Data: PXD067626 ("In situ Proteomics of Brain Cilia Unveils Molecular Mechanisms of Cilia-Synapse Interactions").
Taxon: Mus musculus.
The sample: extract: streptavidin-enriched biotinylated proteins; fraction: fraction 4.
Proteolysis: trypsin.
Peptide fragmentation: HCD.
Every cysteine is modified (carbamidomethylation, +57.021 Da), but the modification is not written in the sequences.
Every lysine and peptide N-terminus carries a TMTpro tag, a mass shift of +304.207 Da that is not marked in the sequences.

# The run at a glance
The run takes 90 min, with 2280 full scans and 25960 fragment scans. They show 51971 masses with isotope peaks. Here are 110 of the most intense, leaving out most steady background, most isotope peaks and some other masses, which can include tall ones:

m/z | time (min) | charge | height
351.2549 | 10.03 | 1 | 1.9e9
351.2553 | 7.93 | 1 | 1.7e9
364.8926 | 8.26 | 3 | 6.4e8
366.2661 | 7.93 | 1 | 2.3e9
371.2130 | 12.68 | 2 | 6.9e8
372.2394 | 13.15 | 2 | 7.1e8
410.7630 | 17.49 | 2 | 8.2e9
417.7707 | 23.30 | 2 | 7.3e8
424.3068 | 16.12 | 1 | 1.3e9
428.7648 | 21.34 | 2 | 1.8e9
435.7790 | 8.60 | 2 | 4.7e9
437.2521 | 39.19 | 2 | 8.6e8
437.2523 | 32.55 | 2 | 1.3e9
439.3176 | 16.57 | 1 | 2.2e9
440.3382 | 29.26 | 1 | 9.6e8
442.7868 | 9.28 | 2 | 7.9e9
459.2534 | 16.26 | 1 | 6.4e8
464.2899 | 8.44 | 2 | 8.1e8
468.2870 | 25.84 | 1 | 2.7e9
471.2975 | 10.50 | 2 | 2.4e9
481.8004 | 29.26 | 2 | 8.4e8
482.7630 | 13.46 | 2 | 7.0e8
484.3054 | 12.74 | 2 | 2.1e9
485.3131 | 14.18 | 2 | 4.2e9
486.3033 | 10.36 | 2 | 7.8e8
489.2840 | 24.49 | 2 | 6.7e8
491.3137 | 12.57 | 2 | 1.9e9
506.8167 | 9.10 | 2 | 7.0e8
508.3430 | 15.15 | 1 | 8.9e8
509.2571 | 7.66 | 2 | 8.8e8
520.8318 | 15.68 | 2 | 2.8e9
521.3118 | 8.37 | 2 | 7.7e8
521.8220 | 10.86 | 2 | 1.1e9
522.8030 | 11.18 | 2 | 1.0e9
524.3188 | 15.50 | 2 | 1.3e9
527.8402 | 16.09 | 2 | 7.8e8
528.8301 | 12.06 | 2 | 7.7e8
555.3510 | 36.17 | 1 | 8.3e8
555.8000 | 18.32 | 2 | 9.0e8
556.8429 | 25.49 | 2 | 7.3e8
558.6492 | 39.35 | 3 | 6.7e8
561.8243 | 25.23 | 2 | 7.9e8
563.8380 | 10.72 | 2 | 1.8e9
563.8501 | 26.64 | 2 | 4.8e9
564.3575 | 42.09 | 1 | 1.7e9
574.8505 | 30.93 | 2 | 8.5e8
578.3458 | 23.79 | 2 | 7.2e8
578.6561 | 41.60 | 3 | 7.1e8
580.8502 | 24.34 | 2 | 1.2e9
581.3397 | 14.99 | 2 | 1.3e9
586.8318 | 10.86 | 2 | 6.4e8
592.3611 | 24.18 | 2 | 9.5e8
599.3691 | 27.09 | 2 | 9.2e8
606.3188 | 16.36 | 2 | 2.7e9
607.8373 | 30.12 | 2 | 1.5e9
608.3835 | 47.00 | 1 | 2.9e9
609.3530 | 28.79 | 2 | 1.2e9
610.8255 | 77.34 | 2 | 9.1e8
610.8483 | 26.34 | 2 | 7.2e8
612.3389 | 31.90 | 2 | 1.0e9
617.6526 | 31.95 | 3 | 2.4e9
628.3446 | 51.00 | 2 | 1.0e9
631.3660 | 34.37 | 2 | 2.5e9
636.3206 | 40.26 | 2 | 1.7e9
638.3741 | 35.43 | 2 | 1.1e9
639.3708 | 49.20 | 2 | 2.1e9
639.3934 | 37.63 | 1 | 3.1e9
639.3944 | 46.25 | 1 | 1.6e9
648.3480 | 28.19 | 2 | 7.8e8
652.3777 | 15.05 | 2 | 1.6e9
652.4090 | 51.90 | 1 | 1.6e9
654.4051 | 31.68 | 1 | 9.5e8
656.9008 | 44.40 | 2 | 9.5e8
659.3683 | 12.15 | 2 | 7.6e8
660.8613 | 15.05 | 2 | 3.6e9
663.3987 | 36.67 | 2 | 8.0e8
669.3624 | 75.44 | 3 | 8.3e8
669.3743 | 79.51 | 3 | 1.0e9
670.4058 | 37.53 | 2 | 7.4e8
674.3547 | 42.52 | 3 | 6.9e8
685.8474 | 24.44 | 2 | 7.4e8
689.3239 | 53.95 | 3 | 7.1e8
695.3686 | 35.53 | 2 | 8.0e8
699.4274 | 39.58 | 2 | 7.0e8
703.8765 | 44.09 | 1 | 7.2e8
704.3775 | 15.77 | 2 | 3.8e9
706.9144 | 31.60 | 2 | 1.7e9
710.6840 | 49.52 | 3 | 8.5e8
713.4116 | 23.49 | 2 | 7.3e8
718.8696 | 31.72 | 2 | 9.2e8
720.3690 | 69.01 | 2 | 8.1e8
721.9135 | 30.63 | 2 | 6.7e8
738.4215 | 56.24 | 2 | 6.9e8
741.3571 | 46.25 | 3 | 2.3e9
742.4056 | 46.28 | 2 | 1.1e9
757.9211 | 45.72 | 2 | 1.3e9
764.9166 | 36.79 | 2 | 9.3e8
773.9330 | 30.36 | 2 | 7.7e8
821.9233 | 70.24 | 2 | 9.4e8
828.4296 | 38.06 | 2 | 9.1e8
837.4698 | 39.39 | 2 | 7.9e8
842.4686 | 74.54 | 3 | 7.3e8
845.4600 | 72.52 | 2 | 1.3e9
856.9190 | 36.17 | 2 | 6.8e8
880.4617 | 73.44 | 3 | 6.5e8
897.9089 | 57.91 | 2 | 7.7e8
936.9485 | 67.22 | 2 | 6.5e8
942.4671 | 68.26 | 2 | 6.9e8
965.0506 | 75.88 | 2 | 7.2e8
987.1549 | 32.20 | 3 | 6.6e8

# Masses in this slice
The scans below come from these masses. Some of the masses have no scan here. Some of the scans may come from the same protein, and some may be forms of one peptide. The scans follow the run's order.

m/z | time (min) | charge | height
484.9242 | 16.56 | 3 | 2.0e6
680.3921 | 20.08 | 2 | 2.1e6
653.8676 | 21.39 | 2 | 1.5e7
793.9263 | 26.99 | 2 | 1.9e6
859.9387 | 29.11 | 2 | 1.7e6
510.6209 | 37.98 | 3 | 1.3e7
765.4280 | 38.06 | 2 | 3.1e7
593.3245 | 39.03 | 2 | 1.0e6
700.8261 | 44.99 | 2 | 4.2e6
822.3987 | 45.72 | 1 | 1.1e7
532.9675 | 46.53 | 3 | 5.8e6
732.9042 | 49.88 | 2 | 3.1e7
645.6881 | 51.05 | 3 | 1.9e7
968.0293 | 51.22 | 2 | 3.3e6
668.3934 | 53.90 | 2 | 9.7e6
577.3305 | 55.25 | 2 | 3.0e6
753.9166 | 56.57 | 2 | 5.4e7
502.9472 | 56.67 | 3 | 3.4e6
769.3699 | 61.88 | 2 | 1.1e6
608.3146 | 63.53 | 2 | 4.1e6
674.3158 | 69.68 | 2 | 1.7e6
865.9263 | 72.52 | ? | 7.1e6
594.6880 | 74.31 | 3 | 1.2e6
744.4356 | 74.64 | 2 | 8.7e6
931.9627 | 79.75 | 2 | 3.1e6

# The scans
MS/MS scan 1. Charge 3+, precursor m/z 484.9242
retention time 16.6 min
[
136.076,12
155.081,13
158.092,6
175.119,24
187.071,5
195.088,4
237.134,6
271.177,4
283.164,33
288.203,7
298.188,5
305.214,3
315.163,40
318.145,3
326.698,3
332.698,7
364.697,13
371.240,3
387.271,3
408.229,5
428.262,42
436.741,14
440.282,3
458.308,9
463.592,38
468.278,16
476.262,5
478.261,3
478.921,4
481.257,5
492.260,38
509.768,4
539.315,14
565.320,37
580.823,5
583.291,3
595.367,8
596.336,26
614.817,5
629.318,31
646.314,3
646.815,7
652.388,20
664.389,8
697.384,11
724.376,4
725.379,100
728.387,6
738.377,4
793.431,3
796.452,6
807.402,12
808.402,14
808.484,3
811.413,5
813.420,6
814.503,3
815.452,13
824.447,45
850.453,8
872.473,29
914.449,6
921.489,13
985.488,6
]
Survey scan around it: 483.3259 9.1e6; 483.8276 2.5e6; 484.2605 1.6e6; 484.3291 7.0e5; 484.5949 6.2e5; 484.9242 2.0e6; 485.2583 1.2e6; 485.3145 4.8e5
Match: YAGEVHGM[+15.9949]IR
Match confidence: 99%
Source protein: Phosphatidylinositol 4-kinase alpha (Pi4ka, E9Q3L2)
Peaks accounted for:
725.379 b4
824.447 b5
428.262 y4-64
315.163 y5^2+
492.260 y4
463.592 precursor-64^3+
565.320 y5-64
283.164 y5-64^2+
629.318 y5
596.336 b3
175.119 y1
468.278 b1
539.315 b2
364.697 y6^2+
921.489 y9-64
136.076 Imm-Y
697.384 a4
850.453 y8-64
664.389 y6-64
288.203 y2
332.698 y6-64^2+
985.488 y9
237.134 int VH
796.452 a5
158.092 y1-17
728.387 y6
914.449 y8
481.257 b6^2+
187.071 int GE
195.088 int HG
509.768 b7^2+
271.177 y2-17
478.921 precursor-18^3+
371.240 y3-64
583.291 b8^2+
305.214 tag ion
440.282 a1
793.431 y7-64

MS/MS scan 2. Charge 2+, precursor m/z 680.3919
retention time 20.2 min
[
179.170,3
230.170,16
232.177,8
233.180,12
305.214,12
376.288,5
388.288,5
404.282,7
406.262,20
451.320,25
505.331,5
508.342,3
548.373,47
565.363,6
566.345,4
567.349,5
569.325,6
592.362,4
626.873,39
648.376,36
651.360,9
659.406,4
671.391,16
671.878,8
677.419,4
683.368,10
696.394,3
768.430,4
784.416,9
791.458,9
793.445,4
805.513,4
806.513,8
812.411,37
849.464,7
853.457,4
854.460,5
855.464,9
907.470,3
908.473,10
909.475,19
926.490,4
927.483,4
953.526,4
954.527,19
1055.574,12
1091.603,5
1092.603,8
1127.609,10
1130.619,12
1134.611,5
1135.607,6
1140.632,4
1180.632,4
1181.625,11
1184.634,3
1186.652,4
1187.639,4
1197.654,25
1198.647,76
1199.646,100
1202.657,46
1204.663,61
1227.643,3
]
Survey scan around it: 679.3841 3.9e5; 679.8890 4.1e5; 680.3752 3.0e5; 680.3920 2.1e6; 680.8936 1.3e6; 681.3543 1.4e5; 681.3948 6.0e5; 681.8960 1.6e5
Match: no peptide assigned

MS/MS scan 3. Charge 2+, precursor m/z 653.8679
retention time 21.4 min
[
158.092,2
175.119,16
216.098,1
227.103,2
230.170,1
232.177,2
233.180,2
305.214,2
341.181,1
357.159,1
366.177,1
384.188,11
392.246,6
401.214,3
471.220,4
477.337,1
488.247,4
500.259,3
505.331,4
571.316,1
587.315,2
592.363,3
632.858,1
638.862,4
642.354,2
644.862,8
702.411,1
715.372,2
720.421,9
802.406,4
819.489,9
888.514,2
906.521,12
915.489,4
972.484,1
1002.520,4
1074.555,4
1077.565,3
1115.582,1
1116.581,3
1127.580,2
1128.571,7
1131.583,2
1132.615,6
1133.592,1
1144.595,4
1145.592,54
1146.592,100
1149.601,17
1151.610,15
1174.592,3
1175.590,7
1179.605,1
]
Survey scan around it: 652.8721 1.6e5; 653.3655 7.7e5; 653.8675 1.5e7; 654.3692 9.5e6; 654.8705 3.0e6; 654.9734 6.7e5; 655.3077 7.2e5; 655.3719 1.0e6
Match: SISQVSPER
Match confidence: 99%
Source protein: Phosphatidylinositol 4-kinase alpha (Pi4ka, E9Q3L2)
Peaks accounted for:
175.119 y1
906.521 b6
384.188 y3-17
819.489 b5
720.421 b4
644.862 precursor-18^2+
1132.615 b8
392.246 b1
471.220 y4-17
915.489 y8
802.406 y7
505.331 b2
488.247 y4
401.214 y3
592.363 b3
305.214 tag ion
888.514 b6-18
715.372 y6
158.092 y1-17
587.315 y5
702.411 b4-18
477.337 a2
1115.582 b8-17

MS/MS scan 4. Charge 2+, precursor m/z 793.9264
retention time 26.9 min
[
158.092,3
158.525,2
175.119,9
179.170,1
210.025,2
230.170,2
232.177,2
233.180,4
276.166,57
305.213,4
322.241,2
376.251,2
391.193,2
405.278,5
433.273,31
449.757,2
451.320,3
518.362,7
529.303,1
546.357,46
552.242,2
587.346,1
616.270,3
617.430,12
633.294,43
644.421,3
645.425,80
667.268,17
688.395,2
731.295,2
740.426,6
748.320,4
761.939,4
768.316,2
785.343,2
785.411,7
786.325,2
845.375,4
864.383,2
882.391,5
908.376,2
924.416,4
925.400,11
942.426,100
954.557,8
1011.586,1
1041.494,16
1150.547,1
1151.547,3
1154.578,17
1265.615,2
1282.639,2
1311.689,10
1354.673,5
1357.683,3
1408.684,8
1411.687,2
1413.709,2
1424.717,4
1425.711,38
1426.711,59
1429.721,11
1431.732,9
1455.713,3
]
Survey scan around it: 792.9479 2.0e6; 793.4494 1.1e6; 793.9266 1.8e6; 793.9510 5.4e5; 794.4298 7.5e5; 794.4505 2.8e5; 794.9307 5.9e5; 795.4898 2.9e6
Match: QLVPPDNQDTR
Match confidence: 99%
Source protein: Phosphatidylinositol 4-kinase alpha (Pi4ka, E9Q3L2)
Peaks accounted for:
942.426 y8
645.425 b3
276.166 y2
546.357 b2
633.294 y5
433.273 b1
667.268 int PPDNQD
1154.578 y10
1041.494 y9
617.430 a3
925.400 y8-17
1311.689 b9
175.119 y1
954.557 b6
785.411 precursor-17^2+
518.362 a2
405.278 a1
845.375 y7
924.416 y8-18
748.320 y6
305.213 tag ion
616.270 y5-17
158.092 y1-17
391.193 y3
731.295 y6-17
552.242 int PPDNQ

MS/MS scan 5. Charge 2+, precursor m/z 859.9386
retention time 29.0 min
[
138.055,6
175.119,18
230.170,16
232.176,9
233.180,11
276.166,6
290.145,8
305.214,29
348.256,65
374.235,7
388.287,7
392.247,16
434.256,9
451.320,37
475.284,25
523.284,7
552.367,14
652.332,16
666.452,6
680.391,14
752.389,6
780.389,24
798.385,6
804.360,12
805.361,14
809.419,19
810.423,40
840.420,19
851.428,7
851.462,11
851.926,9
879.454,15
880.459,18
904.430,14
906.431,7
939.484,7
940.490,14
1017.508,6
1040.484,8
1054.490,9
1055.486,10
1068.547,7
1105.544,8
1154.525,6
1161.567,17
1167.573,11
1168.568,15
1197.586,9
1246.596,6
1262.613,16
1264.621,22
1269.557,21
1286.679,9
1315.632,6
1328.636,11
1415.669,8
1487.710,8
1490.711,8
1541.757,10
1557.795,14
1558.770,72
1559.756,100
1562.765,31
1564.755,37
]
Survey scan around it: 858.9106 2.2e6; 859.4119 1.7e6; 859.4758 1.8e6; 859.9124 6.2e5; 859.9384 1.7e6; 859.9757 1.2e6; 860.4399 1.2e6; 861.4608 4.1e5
Match: SMEQVCGGDK
Match confidence: 99%
Source protein: Atlastin-2 (Atl2, Q6PA06)
Peaks accounted for:
451.320 y1
305.214 tag ion
780.389 b4
840.420 y5
652.332 b3
392.247 b1
879.454 b5
680.391 y4
851.462 a5
851.926 precursor-17^2+ iso1
851.428 precursor-17^2+
939.484 y6
523.284 b2
752.389 a4

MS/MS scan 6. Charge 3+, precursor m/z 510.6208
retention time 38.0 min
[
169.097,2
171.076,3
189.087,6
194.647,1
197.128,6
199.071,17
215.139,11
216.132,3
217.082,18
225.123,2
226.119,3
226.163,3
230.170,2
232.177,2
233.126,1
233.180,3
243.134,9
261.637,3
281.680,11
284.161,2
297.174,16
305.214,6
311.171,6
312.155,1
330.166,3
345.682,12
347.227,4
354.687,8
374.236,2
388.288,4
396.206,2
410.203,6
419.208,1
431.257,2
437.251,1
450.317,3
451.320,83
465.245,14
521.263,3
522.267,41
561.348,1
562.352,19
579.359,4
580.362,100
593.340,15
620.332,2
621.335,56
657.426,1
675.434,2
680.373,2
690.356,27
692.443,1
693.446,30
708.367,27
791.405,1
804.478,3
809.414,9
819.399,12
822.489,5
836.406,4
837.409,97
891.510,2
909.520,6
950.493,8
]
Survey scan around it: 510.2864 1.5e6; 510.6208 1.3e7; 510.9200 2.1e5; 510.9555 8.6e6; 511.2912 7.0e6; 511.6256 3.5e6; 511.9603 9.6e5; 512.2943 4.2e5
Match: CGVSELEK
Match confidence: 99%
Source protein: Phosphatidylinositol 4-kinase alpha (Pi4ka, E9Q3L2)
Peaks accounted for:
580.362 y2
837.409 b5
451.320 y1
621.335 b3
522.267 b2
693.446 y3
708.367 b4
690.356 b4-18
562.352 y2-18
217.082 int SE
199.071 int SE-18
593.340 a3
465.245 b1
819.399 b5-18
281.680 y2-18^2+
215.139 int EL-28
243.134 int EL
809.414 a5
950.493 b6
909.520 y5
189.087 int SE-28
305.214 tag ion
822.489 y4
347.227 y3^2+
226.163 y1^2+
804.478 y4-18
330.166 int SEL
225.123 int EL-18
680.373 a4
675.434 y3-18
891.510 y5-18
437.251 a1
312.155 int SEL-18

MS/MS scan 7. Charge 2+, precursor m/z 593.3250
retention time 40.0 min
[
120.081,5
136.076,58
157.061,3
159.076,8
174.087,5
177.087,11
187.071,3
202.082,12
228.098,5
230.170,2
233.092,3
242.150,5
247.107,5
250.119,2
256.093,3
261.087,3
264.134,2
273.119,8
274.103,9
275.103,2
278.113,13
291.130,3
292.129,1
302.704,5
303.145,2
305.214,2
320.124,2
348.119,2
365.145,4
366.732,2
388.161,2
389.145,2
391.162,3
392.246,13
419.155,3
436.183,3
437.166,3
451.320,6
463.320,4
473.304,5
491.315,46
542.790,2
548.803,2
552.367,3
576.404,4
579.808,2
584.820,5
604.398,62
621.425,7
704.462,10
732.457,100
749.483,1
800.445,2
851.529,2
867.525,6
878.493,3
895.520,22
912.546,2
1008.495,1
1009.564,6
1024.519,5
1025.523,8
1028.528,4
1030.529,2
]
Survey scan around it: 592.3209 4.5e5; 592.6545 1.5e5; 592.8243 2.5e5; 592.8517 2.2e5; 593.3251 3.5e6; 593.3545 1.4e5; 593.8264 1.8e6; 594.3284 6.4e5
Match: SVLQYNSA
Match confidence: 99%
Source protein: Phosphatidylinositol 4-kinase alpha (Pi4ka, E9Q3L2)
Peaks accounted for:
732.457 b4
604.398 b3
136.076 Imm-Y
491.315 b2
895.520 b5
278.113 int YN
392.246 b1
202.082 int NS
177.087 y2
704.462 a4
274.103 y3-17
273.119 y3-18
159.076 y2-18
1009.564 b6
867.525 a5
242.150 int LQ
174.087 int NS-28
473.304 b2-18
576.404 a3
463.320 a2
365.145 int YNS
436.183 y4-18
878.493 b5-17
437.166 y4-17
291.130 y3
250.119 int YN-28
264.134 int QY-28
305.214 tag ion
292.129 int QY

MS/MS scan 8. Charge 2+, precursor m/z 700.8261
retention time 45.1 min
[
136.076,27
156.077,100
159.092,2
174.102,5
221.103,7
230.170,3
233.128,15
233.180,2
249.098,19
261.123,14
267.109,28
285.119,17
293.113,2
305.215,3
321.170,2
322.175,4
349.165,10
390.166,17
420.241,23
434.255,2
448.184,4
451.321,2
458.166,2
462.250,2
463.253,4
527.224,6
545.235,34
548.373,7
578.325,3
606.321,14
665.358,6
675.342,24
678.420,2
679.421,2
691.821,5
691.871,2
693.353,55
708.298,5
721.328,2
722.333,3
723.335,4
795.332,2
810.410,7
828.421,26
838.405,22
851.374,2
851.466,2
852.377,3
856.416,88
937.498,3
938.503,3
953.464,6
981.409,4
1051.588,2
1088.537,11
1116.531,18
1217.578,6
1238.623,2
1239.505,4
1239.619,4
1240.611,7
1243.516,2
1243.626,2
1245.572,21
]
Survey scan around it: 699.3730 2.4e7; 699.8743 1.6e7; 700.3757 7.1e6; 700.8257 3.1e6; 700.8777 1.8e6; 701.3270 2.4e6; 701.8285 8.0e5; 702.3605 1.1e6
Match: DWSYPYEH
Match confidence: 99%
Source protein: Atlastin-2 (Atl2, Q6PA06)
Peaks accounted for:
156.077 y1
856.416 b4
693.353 b3
545.235 y4
267.109 y2-18
136.076 Imm-Y
828.421 a4
675.342 b3-18
420.241 b1
838.405 b4-18
1245.572 b7
1116.531 b6
285.119 y2
390.166 int PYE
233.128 int YP-28
606.321 b2
261.123 int YP
1088.537 a6
1217.578 a7
665.358 a3
953.464 b5
527.224 y4-18
691.821 precursor-18^2+
708.298 y5
448.184 y3
981.409 y7
578.325 a2
305.215 tag ion
159.092 Imm-W
795.332 y6
293.113 int YE

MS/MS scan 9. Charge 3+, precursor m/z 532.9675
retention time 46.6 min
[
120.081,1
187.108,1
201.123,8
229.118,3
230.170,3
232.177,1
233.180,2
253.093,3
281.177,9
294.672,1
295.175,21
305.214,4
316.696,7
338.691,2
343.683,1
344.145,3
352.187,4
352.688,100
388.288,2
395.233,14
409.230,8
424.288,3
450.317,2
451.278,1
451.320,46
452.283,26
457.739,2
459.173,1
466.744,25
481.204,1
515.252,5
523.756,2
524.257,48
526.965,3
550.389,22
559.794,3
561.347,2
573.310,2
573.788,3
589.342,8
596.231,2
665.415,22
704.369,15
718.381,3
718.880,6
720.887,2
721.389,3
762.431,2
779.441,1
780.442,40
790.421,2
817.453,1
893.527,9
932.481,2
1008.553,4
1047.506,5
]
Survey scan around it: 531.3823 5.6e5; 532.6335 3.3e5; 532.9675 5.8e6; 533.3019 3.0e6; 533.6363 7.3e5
Match: FHDIDDVK
Match confidence: 99%
Source protein: Inorganic pyrophosphatase 2, mitochondrial (Ppa2, Q91VM9)
Peaks accounted for:
352.688 b3^2+
524.257 b6^2+
451.320 y1
780.442 y4
452.283 b1
466.744 b5^2+
550.389 y2
665.415 y3
295.175 b2^2+
704.369 b3
893.527 y5
409.230 b4^2+
589.342 b2
201.123 int DI-28
1047.506 b6
515.252 b6-18^2+
1008.553 y6
305.214 tag ion
424.288 a1
253.093 int HD
573.788 b7^2+
526.965 precursor-18^3+
229.118 int DI
344.145 int DID
561.347 a2
762.431 y4-18
932.481 b5
573.310 y7^2+
457.739 b5-18^2+
459.173 int DIDD
343.683 b3-18^2+
120.081 Imm-F
481.204 int HDID
817.453 b4

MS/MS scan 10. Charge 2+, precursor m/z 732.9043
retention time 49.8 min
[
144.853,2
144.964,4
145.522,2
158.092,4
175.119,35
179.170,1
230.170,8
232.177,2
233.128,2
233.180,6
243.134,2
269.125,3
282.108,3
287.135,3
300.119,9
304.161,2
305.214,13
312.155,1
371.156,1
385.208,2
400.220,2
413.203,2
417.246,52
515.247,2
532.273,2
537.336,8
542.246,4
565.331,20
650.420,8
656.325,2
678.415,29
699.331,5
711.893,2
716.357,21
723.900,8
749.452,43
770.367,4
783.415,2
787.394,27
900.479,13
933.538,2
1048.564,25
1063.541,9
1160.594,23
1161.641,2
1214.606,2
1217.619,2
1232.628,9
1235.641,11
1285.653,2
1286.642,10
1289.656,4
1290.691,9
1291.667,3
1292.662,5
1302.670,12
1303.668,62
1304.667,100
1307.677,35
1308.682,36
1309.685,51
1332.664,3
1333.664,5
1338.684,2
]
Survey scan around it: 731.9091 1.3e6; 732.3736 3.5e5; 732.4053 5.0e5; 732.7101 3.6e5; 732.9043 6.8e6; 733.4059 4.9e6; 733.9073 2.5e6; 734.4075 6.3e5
Match: PYIAPSDLER
Match confidence: 99%
Source protein: Atlastin-2 (Atl2, Q6PA06)
Peaks accounted for:
417.246 y3
749.452 b4
175.119 y1
678.415 b3
787.394 y7
1048.564 b7
716.357 y6
565.331 b2
900.479 y8
305.214 tag ion
1290.691 b9
1063.541 y9
300.119 int PSD
723.900 precursor-18^2+
650.420 a3
537.336 a2
699.331 y6-17
158.092 y1-17
770.367 y7-17
542.246 int PSDLE
287.135 y2-17
282.108 int PSD-18
413.203 int PSDL
515.247 y4-17
243.134 int LE
400.220 y3-17
1161.641 b8
304.161 y2
532.273 y4
933.538 b6
371.156 int APSD

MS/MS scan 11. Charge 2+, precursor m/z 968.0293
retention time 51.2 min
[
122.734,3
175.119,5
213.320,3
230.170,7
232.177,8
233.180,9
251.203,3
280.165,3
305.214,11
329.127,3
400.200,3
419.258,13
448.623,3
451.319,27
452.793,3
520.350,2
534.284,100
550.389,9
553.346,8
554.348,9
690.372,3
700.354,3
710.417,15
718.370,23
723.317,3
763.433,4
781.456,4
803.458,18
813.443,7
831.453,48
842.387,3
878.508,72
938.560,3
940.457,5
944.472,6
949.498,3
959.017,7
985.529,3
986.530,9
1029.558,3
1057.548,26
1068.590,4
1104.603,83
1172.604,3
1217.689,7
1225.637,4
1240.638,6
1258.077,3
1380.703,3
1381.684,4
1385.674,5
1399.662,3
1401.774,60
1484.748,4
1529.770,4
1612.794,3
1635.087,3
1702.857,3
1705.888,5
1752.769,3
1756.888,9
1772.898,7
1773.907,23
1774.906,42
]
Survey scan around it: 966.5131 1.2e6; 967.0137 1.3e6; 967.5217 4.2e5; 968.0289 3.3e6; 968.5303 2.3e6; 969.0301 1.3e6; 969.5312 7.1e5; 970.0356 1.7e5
Match: NDPSLPEPACVK
Match confidence: 99%
Source protein: Asparagine--tRNA ligase, cytoplasmic (Nars1, Q8BP47)
Peaks accounted for:
534.284 b2
1104.603 y7
878.508 y5
1401.774 y10
831.453 b5
451.319 y1
1057.548 b7
718.370 b4
803.458 a5
710.417 y3
419.258 b1
305.214 tag ion
550.389 y2
1217.689 y8
813.443 b5-18
959.017 precursor-18^2+
1385.674 b10
781.456 y4
1225.637 b9
1484.748 b11
700.354 b4-18
1029.558 a7
690.372 a4
329.127 int PAC

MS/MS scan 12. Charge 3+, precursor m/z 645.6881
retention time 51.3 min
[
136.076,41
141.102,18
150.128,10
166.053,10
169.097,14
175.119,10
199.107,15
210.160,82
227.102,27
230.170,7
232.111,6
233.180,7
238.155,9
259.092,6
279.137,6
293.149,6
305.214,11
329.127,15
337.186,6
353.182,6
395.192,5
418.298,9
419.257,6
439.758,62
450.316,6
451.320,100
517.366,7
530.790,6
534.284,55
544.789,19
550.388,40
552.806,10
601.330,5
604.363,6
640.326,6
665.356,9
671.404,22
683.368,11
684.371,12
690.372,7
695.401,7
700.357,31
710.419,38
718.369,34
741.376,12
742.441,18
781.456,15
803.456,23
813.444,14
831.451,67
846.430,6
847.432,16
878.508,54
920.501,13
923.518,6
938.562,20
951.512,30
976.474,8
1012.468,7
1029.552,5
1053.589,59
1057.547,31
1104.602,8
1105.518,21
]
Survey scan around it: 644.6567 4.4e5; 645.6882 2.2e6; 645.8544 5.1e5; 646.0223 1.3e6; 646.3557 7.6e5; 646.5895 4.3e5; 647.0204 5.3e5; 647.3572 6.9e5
The same neutral mass as scan 11, in a different charge state and at about the same time. Recurring here: that scan's b5, b7, y1, y2, y3, y4, y5 and y7.
Match: NDPSLPEPACVK
Match confidence: 99%
Source protein: Asparagine--tRNA ligase, cytoplasmic (Nars1, Q8BP47)
Peaks accounted for:
451.320 y1
831.451 b5
439.758 y5^2+
534.284 b2
878.508 y5
550.388 y2
710.419 y3
718.369 b4
1057.547 b7
700.357 b4-18
227.102 int PE
803.456 a5
141.102 int PA-28
199.107 int PE-28
329.127 int PAC
781.456 y4
169.097 int PA
813.444 b5-18
305.214 tag ion
552.806 y7^2+
1104.602 y7
690.372 a4
419.257 b1
395.192 int PEPA
1029.552 a7

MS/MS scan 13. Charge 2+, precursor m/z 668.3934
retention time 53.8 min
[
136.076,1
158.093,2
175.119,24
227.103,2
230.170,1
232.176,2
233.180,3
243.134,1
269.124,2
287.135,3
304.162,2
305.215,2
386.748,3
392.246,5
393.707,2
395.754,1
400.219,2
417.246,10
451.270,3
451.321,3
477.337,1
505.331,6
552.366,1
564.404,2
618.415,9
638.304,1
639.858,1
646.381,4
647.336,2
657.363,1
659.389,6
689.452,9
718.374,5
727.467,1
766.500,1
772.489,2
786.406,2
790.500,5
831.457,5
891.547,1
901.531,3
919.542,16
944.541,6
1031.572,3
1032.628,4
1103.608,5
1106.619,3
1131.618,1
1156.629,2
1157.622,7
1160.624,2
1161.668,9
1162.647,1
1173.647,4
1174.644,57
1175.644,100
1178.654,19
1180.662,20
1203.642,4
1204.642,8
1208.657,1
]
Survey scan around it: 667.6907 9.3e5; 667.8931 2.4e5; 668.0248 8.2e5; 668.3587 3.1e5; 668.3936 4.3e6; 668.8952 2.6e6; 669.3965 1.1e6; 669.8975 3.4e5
Match: SLLATEIER
Match confidence: 99%
Source protein: Phosphatidylinositol 4-kinase alpha (Pi4ka, E9Q3L2)
Peaks accounted for:
175.119 y1
919.542 b6
417.246 y3
689.452 b4
1161.668 b8
618.415 b3
659.389 precursor-18^2+
505.331 b2
944.541 y8
790.500 b5
392.246 b1
831.457 y7
718.374 y6
1032.628 b7
901.531 b6-18
287.135 y2-17
158.093 y1-17
400.219 y3-17
647.336 y5
305.215 tag ion
772.489 b5-18
304.162 y2
891.547 a6
477.337 a2

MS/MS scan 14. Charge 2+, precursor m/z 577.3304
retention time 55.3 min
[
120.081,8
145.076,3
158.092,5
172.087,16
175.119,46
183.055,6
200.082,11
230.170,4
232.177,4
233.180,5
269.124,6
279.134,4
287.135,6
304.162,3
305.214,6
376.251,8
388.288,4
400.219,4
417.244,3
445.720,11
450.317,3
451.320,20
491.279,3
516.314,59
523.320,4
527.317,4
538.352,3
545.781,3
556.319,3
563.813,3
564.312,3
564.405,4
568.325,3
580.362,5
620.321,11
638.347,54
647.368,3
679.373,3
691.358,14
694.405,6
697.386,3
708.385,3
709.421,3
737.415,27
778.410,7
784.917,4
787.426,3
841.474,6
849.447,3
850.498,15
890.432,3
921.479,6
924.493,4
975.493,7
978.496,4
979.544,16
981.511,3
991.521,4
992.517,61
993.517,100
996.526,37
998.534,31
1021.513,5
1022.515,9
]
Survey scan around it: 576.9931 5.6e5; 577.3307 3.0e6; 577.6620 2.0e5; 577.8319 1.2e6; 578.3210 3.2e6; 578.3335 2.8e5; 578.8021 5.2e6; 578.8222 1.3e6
Match: AFDVLER
Match confidence: 99%
Source protein: Intraflagellar transport protein 56 (Ift56, Q8BS45)
Peaks accounted for:
516.314 y4
638.347 b3
175.119 y1
737.415 b4
979.544 b6
850.498 b5
376.251 b1
120.081 Imm-F
778.410 y6
305.214 tag ion
287.135 y2-17
158.092 y1-17
400.219 y3-17
523.320 b2
304.162 y2
417.244 y3
568.325 precursor-18^2+
709.421 a4

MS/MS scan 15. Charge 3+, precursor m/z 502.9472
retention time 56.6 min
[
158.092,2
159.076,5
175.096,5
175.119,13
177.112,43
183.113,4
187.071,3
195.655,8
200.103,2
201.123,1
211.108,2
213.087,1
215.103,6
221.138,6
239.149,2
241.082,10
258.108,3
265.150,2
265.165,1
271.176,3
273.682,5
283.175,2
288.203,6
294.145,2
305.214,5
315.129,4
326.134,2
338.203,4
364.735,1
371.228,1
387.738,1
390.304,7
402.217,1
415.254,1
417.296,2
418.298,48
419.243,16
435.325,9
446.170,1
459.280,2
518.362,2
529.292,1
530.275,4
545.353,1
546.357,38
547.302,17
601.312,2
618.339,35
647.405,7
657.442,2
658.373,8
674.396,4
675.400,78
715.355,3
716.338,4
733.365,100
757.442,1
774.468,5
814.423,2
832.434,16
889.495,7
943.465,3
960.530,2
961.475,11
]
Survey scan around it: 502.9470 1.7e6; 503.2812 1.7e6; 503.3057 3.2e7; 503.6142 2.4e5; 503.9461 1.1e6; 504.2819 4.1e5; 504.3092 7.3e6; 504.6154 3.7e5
Match: IQEVDAQMLR
Match confidence: 99%
Source protein: Cytochrome b-c1 complex subunit 1, mitochondrial (Uqcrc1, Q9CZ13)
Peaks accounted for:
733.365 y6
675.400 b3
418.298 b1
546.357 b2
618.339 y5
547.302 y4
832.434 y7
419.243 y3
175.119 y1
961.475 y8
658.373 b3-17
390.304 a1
647.405 a3
889.495 b5
288.203 y2
215.103 int VD
159.076 int DA-28
305.214 tag ion
774.468 b4
530.275 y4-17
716.338 y6-17
315.129 int DAQ
715.355 y6-18
187.071 int DA
258.108 int QE
943.465 y8-18
271.176 y2-17
601.312 y5-17
200.103 int AQ
960.530 b6
158.092 y1-17
814.423 y7-18
518.362 a2
529.292 y4-18
402.217 y3-17
446.170 int DAQM
757.442 b4-17

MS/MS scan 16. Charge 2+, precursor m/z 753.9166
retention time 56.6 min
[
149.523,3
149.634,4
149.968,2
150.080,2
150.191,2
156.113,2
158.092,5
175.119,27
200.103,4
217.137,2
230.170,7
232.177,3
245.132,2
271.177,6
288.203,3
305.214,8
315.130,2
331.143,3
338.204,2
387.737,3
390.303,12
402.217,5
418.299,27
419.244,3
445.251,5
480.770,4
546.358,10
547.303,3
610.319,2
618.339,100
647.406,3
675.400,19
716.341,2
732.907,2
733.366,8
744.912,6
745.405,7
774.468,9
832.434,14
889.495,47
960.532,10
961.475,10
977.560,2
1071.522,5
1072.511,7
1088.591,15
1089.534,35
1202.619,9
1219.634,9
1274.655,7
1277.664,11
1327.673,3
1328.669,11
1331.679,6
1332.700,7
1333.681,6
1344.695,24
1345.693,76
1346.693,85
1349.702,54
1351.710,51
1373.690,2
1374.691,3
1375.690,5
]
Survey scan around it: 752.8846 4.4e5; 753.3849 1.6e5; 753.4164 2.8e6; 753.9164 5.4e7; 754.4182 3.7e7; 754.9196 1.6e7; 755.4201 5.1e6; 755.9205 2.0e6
The same neutral mass as scan 15, in a different charge state and at about the same time. The peaks in common include that scan's y1, y2, y3, y4, y5, y6, y7 and y8.
Match: IQEVDAQMLR
Match confidence: 99%
Source protein: Cytochrome b-c1 complex subunit 1, mitochondrial (Uqcrc1, Q9CZ13)
Peaks accounted for:
618.339 y5
889.495 b5
1089.534 y9
175.119 y1
418.299 b1
675.400 b3
1088.591 b7
832.434 y7
390.303 a1
546.358 b2
961.475 y8
960.532 b6
774.468 b4
1219.634 b8
305.214 tag ion
733.366 y6
1072.511 y9-17
745.405 precursor-17^2+
271.177 y2-17
744.912 precursor-18^2+
402.217 y3-17
1071.522 y9-18
158.092 y1-17
200.103 int AQ
288.203 y2
419.244 y3
547.303 y4
647.406 a3
331.143 int AQM
716.341 y6-17
245.132 int ML
315.130 int DAQ
217.137 int ML-28

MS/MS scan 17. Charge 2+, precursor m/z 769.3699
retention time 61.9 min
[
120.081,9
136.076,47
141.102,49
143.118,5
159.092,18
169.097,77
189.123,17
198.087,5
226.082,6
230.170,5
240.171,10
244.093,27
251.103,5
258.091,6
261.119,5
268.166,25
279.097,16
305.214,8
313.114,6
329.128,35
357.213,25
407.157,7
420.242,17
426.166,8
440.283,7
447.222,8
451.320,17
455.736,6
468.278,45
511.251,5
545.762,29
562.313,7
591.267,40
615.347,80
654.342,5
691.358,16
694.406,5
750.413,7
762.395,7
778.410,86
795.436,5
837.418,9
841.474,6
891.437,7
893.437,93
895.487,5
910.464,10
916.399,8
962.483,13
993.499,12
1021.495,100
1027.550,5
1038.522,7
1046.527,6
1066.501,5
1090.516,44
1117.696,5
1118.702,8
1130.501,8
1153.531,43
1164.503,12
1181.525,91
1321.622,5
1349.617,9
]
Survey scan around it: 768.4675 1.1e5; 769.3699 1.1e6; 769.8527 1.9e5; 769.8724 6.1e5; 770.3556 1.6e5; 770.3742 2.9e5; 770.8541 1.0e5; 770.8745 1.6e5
Match: YFYDQCPAVA
Match confidence: 99%
Source protein: Cytochrome b-c1 complex subunit 1, mitochondrial (Uqcrc1, Q9CZ13)
Peaks accounted for:
1021.495 b5
893.437 b4
1181.525 b6
778.410 b3
615.347 b2
169.097 int PA
141.102 int PA-28
136.076 Imm-Y
468.278 b1
1153.531 a6
329.128 int CPA
244.093 int DQ
268.166 int PAV
357.213 y4
189.123 y2
279.097 int YD
1164.503 b6-17
993.499 a5
1349.617 b8
120.081 Imm-F
305.214 tag ion
426.166 int FYD
440.283 a1
407.157 int YDQ
750.413 a3
258.091 int CP
1321.622 a8
251.103 int YD-28

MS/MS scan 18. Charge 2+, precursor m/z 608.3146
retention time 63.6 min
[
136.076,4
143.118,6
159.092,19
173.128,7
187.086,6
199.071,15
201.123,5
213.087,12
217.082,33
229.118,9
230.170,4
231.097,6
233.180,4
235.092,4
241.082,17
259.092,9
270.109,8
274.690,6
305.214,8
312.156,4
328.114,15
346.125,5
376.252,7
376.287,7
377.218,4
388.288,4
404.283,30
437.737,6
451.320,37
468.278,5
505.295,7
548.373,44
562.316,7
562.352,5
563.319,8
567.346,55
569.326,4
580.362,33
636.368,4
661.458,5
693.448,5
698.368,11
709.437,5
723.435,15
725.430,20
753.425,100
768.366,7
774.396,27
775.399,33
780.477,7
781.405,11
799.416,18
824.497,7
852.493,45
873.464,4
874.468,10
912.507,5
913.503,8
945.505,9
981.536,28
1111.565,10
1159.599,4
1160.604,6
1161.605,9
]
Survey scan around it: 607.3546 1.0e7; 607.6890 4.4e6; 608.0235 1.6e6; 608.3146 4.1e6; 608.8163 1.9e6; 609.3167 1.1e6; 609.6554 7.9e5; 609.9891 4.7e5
Match: VYWVEES
Match confidence: 95%
Source protein: Phosphatidylinositol 4-kinase alpha (Pi4ka, E9Q3L2)
Peaks accounted for:
753.425 b3
567.346 b2
852.493 b4
217.082 y2-18
404.283 b1
981.536 b5
725.430 a3
159.092 Imm-W
305.214 tag ion
824.497 a4
376.287 a1
346.125 y3-18
235.092 y2
136.076 Imm-Y

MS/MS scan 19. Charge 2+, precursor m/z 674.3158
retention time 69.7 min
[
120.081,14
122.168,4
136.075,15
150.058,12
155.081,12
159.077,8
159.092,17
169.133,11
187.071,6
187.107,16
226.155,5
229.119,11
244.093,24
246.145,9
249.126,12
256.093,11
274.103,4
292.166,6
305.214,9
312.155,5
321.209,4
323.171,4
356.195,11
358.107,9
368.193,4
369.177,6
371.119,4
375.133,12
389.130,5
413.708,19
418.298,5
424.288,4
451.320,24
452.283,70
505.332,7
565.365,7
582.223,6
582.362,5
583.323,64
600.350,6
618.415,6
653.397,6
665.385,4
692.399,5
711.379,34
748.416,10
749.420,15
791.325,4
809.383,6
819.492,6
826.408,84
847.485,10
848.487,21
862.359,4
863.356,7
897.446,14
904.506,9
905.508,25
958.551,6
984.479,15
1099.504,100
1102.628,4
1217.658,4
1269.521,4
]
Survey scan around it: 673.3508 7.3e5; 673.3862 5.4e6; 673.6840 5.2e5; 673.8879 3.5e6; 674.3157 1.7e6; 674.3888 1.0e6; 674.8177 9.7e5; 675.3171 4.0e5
Match: FMQDASDVM
Match confidence: 99%
Source protein: Importin-5 (Ipo5, Q8BKC5)
Peaks accounted for:
1099.504 b7
826.408 b4
452.283 b1
583.323 b2
711.379 b3
244.093 int QD
984.479 b6
120.081 Imm-F
897.446 b5
375.133 int MQD
150.058 y1
249.126 y2
256.093 int DAS-18
305.214 tag ion
159.077 int AS
809.383 b4-17
187.071 int DA
389.130 int DASD
424.288 a1
274.103 int DAS

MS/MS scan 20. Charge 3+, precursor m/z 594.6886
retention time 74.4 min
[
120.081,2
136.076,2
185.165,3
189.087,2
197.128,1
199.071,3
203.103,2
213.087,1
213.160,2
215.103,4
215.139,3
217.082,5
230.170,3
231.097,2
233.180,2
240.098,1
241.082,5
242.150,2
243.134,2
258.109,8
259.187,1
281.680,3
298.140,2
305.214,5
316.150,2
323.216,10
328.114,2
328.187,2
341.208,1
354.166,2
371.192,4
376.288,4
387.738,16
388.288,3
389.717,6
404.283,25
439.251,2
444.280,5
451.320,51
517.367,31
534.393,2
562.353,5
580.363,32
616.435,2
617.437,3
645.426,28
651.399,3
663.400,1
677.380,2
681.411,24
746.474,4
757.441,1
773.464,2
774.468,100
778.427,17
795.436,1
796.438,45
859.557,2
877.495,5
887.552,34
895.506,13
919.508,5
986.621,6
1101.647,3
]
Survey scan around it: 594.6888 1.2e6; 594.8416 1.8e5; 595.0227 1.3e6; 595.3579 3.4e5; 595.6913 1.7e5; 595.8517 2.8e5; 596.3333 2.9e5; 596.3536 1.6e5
Match: VIQELVDTEK
Match confidence: 99%
Source protein: Rho guanine nucleotide exchange factor TIAM2 (Tiam2, Q6ZPF3)
Peaks accounted for:
774.468 b4
451.320 y1
796.438 y4
887.552 b5
580.363 y2
517.367 b2
645.426 b3
404.283 b1
681.411 y3
778.427 y4-18
895.506 y5
258.109 int QE
389.717 y4-18^2+
986.621 b6
877.495 y5-18
217.082 int DT
305.214 tag ion
562.353 y2-18
746.474 a4
376.288 a1
371.192 int IQE
215.103 int VD
1101.647 b7
185.165 int LV-28
199.071 int DT-18
215.139 int EL-28
617.437 a3
281.680 y2-18^2+
242.150 int IQ
189.087 int DT-28
203.103 int TE-28
243.134 int EL
298.140 int VDT-18
231.097 int TE
328.187 int LVD
859.557 a5
439.251 y5-18^2+
316.150 int VDT
213.160 int LV
757.441 b4-17
341.208 y3^2+
663.400 y3-18
240.098 int QE-18
213.087 int TE-18

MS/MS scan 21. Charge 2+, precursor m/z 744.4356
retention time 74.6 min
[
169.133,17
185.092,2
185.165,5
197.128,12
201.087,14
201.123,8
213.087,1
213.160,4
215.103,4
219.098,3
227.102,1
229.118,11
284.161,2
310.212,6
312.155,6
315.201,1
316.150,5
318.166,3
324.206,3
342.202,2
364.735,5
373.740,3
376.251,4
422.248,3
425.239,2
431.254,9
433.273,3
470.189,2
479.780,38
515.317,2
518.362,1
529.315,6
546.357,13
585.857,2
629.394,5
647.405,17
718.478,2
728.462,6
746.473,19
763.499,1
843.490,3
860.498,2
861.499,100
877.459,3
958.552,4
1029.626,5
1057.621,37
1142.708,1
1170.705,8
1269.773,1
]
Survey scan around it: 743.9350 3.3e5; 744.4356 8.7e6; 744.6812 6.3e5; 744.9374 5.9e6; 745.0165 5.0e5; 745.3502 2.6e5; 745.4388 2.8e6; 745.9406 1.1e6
Match: AGLTVDPVIVEA
Match confidence: 99%
Source protein: Phosphatidylinositol 4-kinase alpha (Pi4ka, E9Q3L2)
Peaks accounted for:
861.499 b6
1057.621 b8
746.473 b5
647.405 b4
169.133 int PV-28
201.087 y2-18
546.357 b3
197.128 int PV
229.118 int VE
431.254 y4
1170.705 b9
201.123 int TV
728.462 b5-18
312.155 int VDP
310.212 int PVI
185.165 int VI-28
316.150 int TVD
629.394 b4-18
1029.626 a8
376.251 b1
958.552 b7
213.160 int VI
215.103 int VD
318.166 y3
433.273 b2
843.490 b6-18
219.098 y2
185.092 int DP-28
718.478 a5
425.239 int DPVI
342.202 int IVE
213.087 int DP
1142.708 a9
518.362 a3
1269.773 b10

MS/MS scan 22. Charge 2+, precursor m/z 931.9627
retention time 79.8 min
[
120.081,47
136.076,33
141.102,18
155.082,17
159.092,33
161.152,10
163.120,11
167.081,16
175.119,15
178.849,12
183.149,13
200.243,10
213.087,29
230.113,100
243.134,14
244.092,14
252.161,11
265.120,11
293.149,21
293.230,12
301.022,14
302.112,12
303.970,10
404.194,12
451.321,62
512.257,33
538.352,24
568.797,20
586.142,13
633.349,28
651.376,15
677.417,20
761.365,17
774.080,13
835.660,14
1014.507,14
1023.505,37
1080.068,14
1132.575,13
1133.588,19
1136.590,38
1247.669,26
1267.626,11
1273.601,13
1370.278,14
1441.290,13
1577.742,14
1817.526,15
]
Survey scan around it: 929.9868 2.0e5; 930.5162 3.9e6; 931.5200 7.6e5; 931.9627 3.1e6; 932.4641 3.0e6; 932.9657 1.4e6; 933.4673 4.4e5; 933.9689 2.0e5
Match: none found

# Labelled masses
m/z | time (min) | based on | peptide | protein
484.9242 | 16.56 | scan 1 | YAGEVHGM[+15.9949]IR | Pi4ka
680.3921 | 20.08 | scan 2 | unknown | -
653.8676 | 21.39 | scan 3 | SISQVSPER | Pi4ka
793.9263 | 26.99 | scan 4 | QLVPPDNQDTR | Pi4ka
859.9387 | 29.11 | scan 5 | SMEQVCGGDK | Atl2
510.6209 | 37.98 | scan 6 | CGVSELEK | Pi4ka
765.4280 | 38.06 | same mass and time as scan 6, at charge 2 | CGVSELEK | Pi4ka
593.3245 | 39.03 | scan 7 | SVLQYNSA | Pi4ka
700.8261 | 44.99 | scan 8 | DWSYPYEH | Atl2
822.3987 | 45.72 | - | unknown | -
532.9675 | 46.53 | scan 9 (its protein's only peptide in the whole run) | FHDIDDVK | Ppa2 (rests on one peptide)
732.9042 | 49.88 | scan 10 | PYIAPSDLER | Atl2
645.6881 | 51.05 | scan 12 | NDPSLPEPACVK | Nars1
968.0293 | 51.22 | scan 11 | NDPSLPEPACVK | Nars1
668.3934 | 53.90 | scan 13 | SLLATEIER | Pi4ka
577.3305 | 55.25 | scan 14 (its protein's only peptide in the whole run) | AFDVLER | Ift56 (rests on one peptide)
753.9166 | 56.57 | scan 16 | IQEVDAQMLR | Uqcrc1
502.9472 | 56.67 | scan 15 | IQEVDAQMLR | Uqcrc1
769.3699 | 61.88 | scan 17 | YFYDQCPAVA | Uqcrc1
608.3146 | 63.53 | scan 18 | VYWVEES | Pi4ka
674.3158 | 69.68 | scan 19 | FMQDASDVM | Ipo5
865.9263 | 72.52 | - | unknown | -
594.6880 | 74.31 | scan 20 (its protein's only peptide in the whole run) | VIQELVDTEK | Tiam2 (rests on one peptide)
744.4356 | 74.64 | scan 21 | AGLTVDPVIVEA | Pi4ka
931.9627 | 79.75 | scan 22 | unknown | -

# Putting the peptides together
- Scans 1, 3, 4, 6, 7, 13, 18 and 21: 8 peptides of Phosphatidylinositol 4-kinase alpha (Pi4ka, E9Q3L2). These scans cover residues 113-119, 263-271, 582-593, 846-853, 1152-1161, 1428-1438, 1497-1505 and 1815-1822 of its 2105 residues.
- Scans 5, 8 and 10: 3 peptides of Atlastin-2 (Atl2, Q6PA06). These scans cover residues 245-252 and 397-416 of its 583 residues.
- Scans 15, 16 and 17: 2 peptides of Cytochrome b-c1 complex subunit 1, mitochondrial (Uqcrc1, Q9CZ13). These scans cover residues 433-442 and 448-457 of its 480 residues.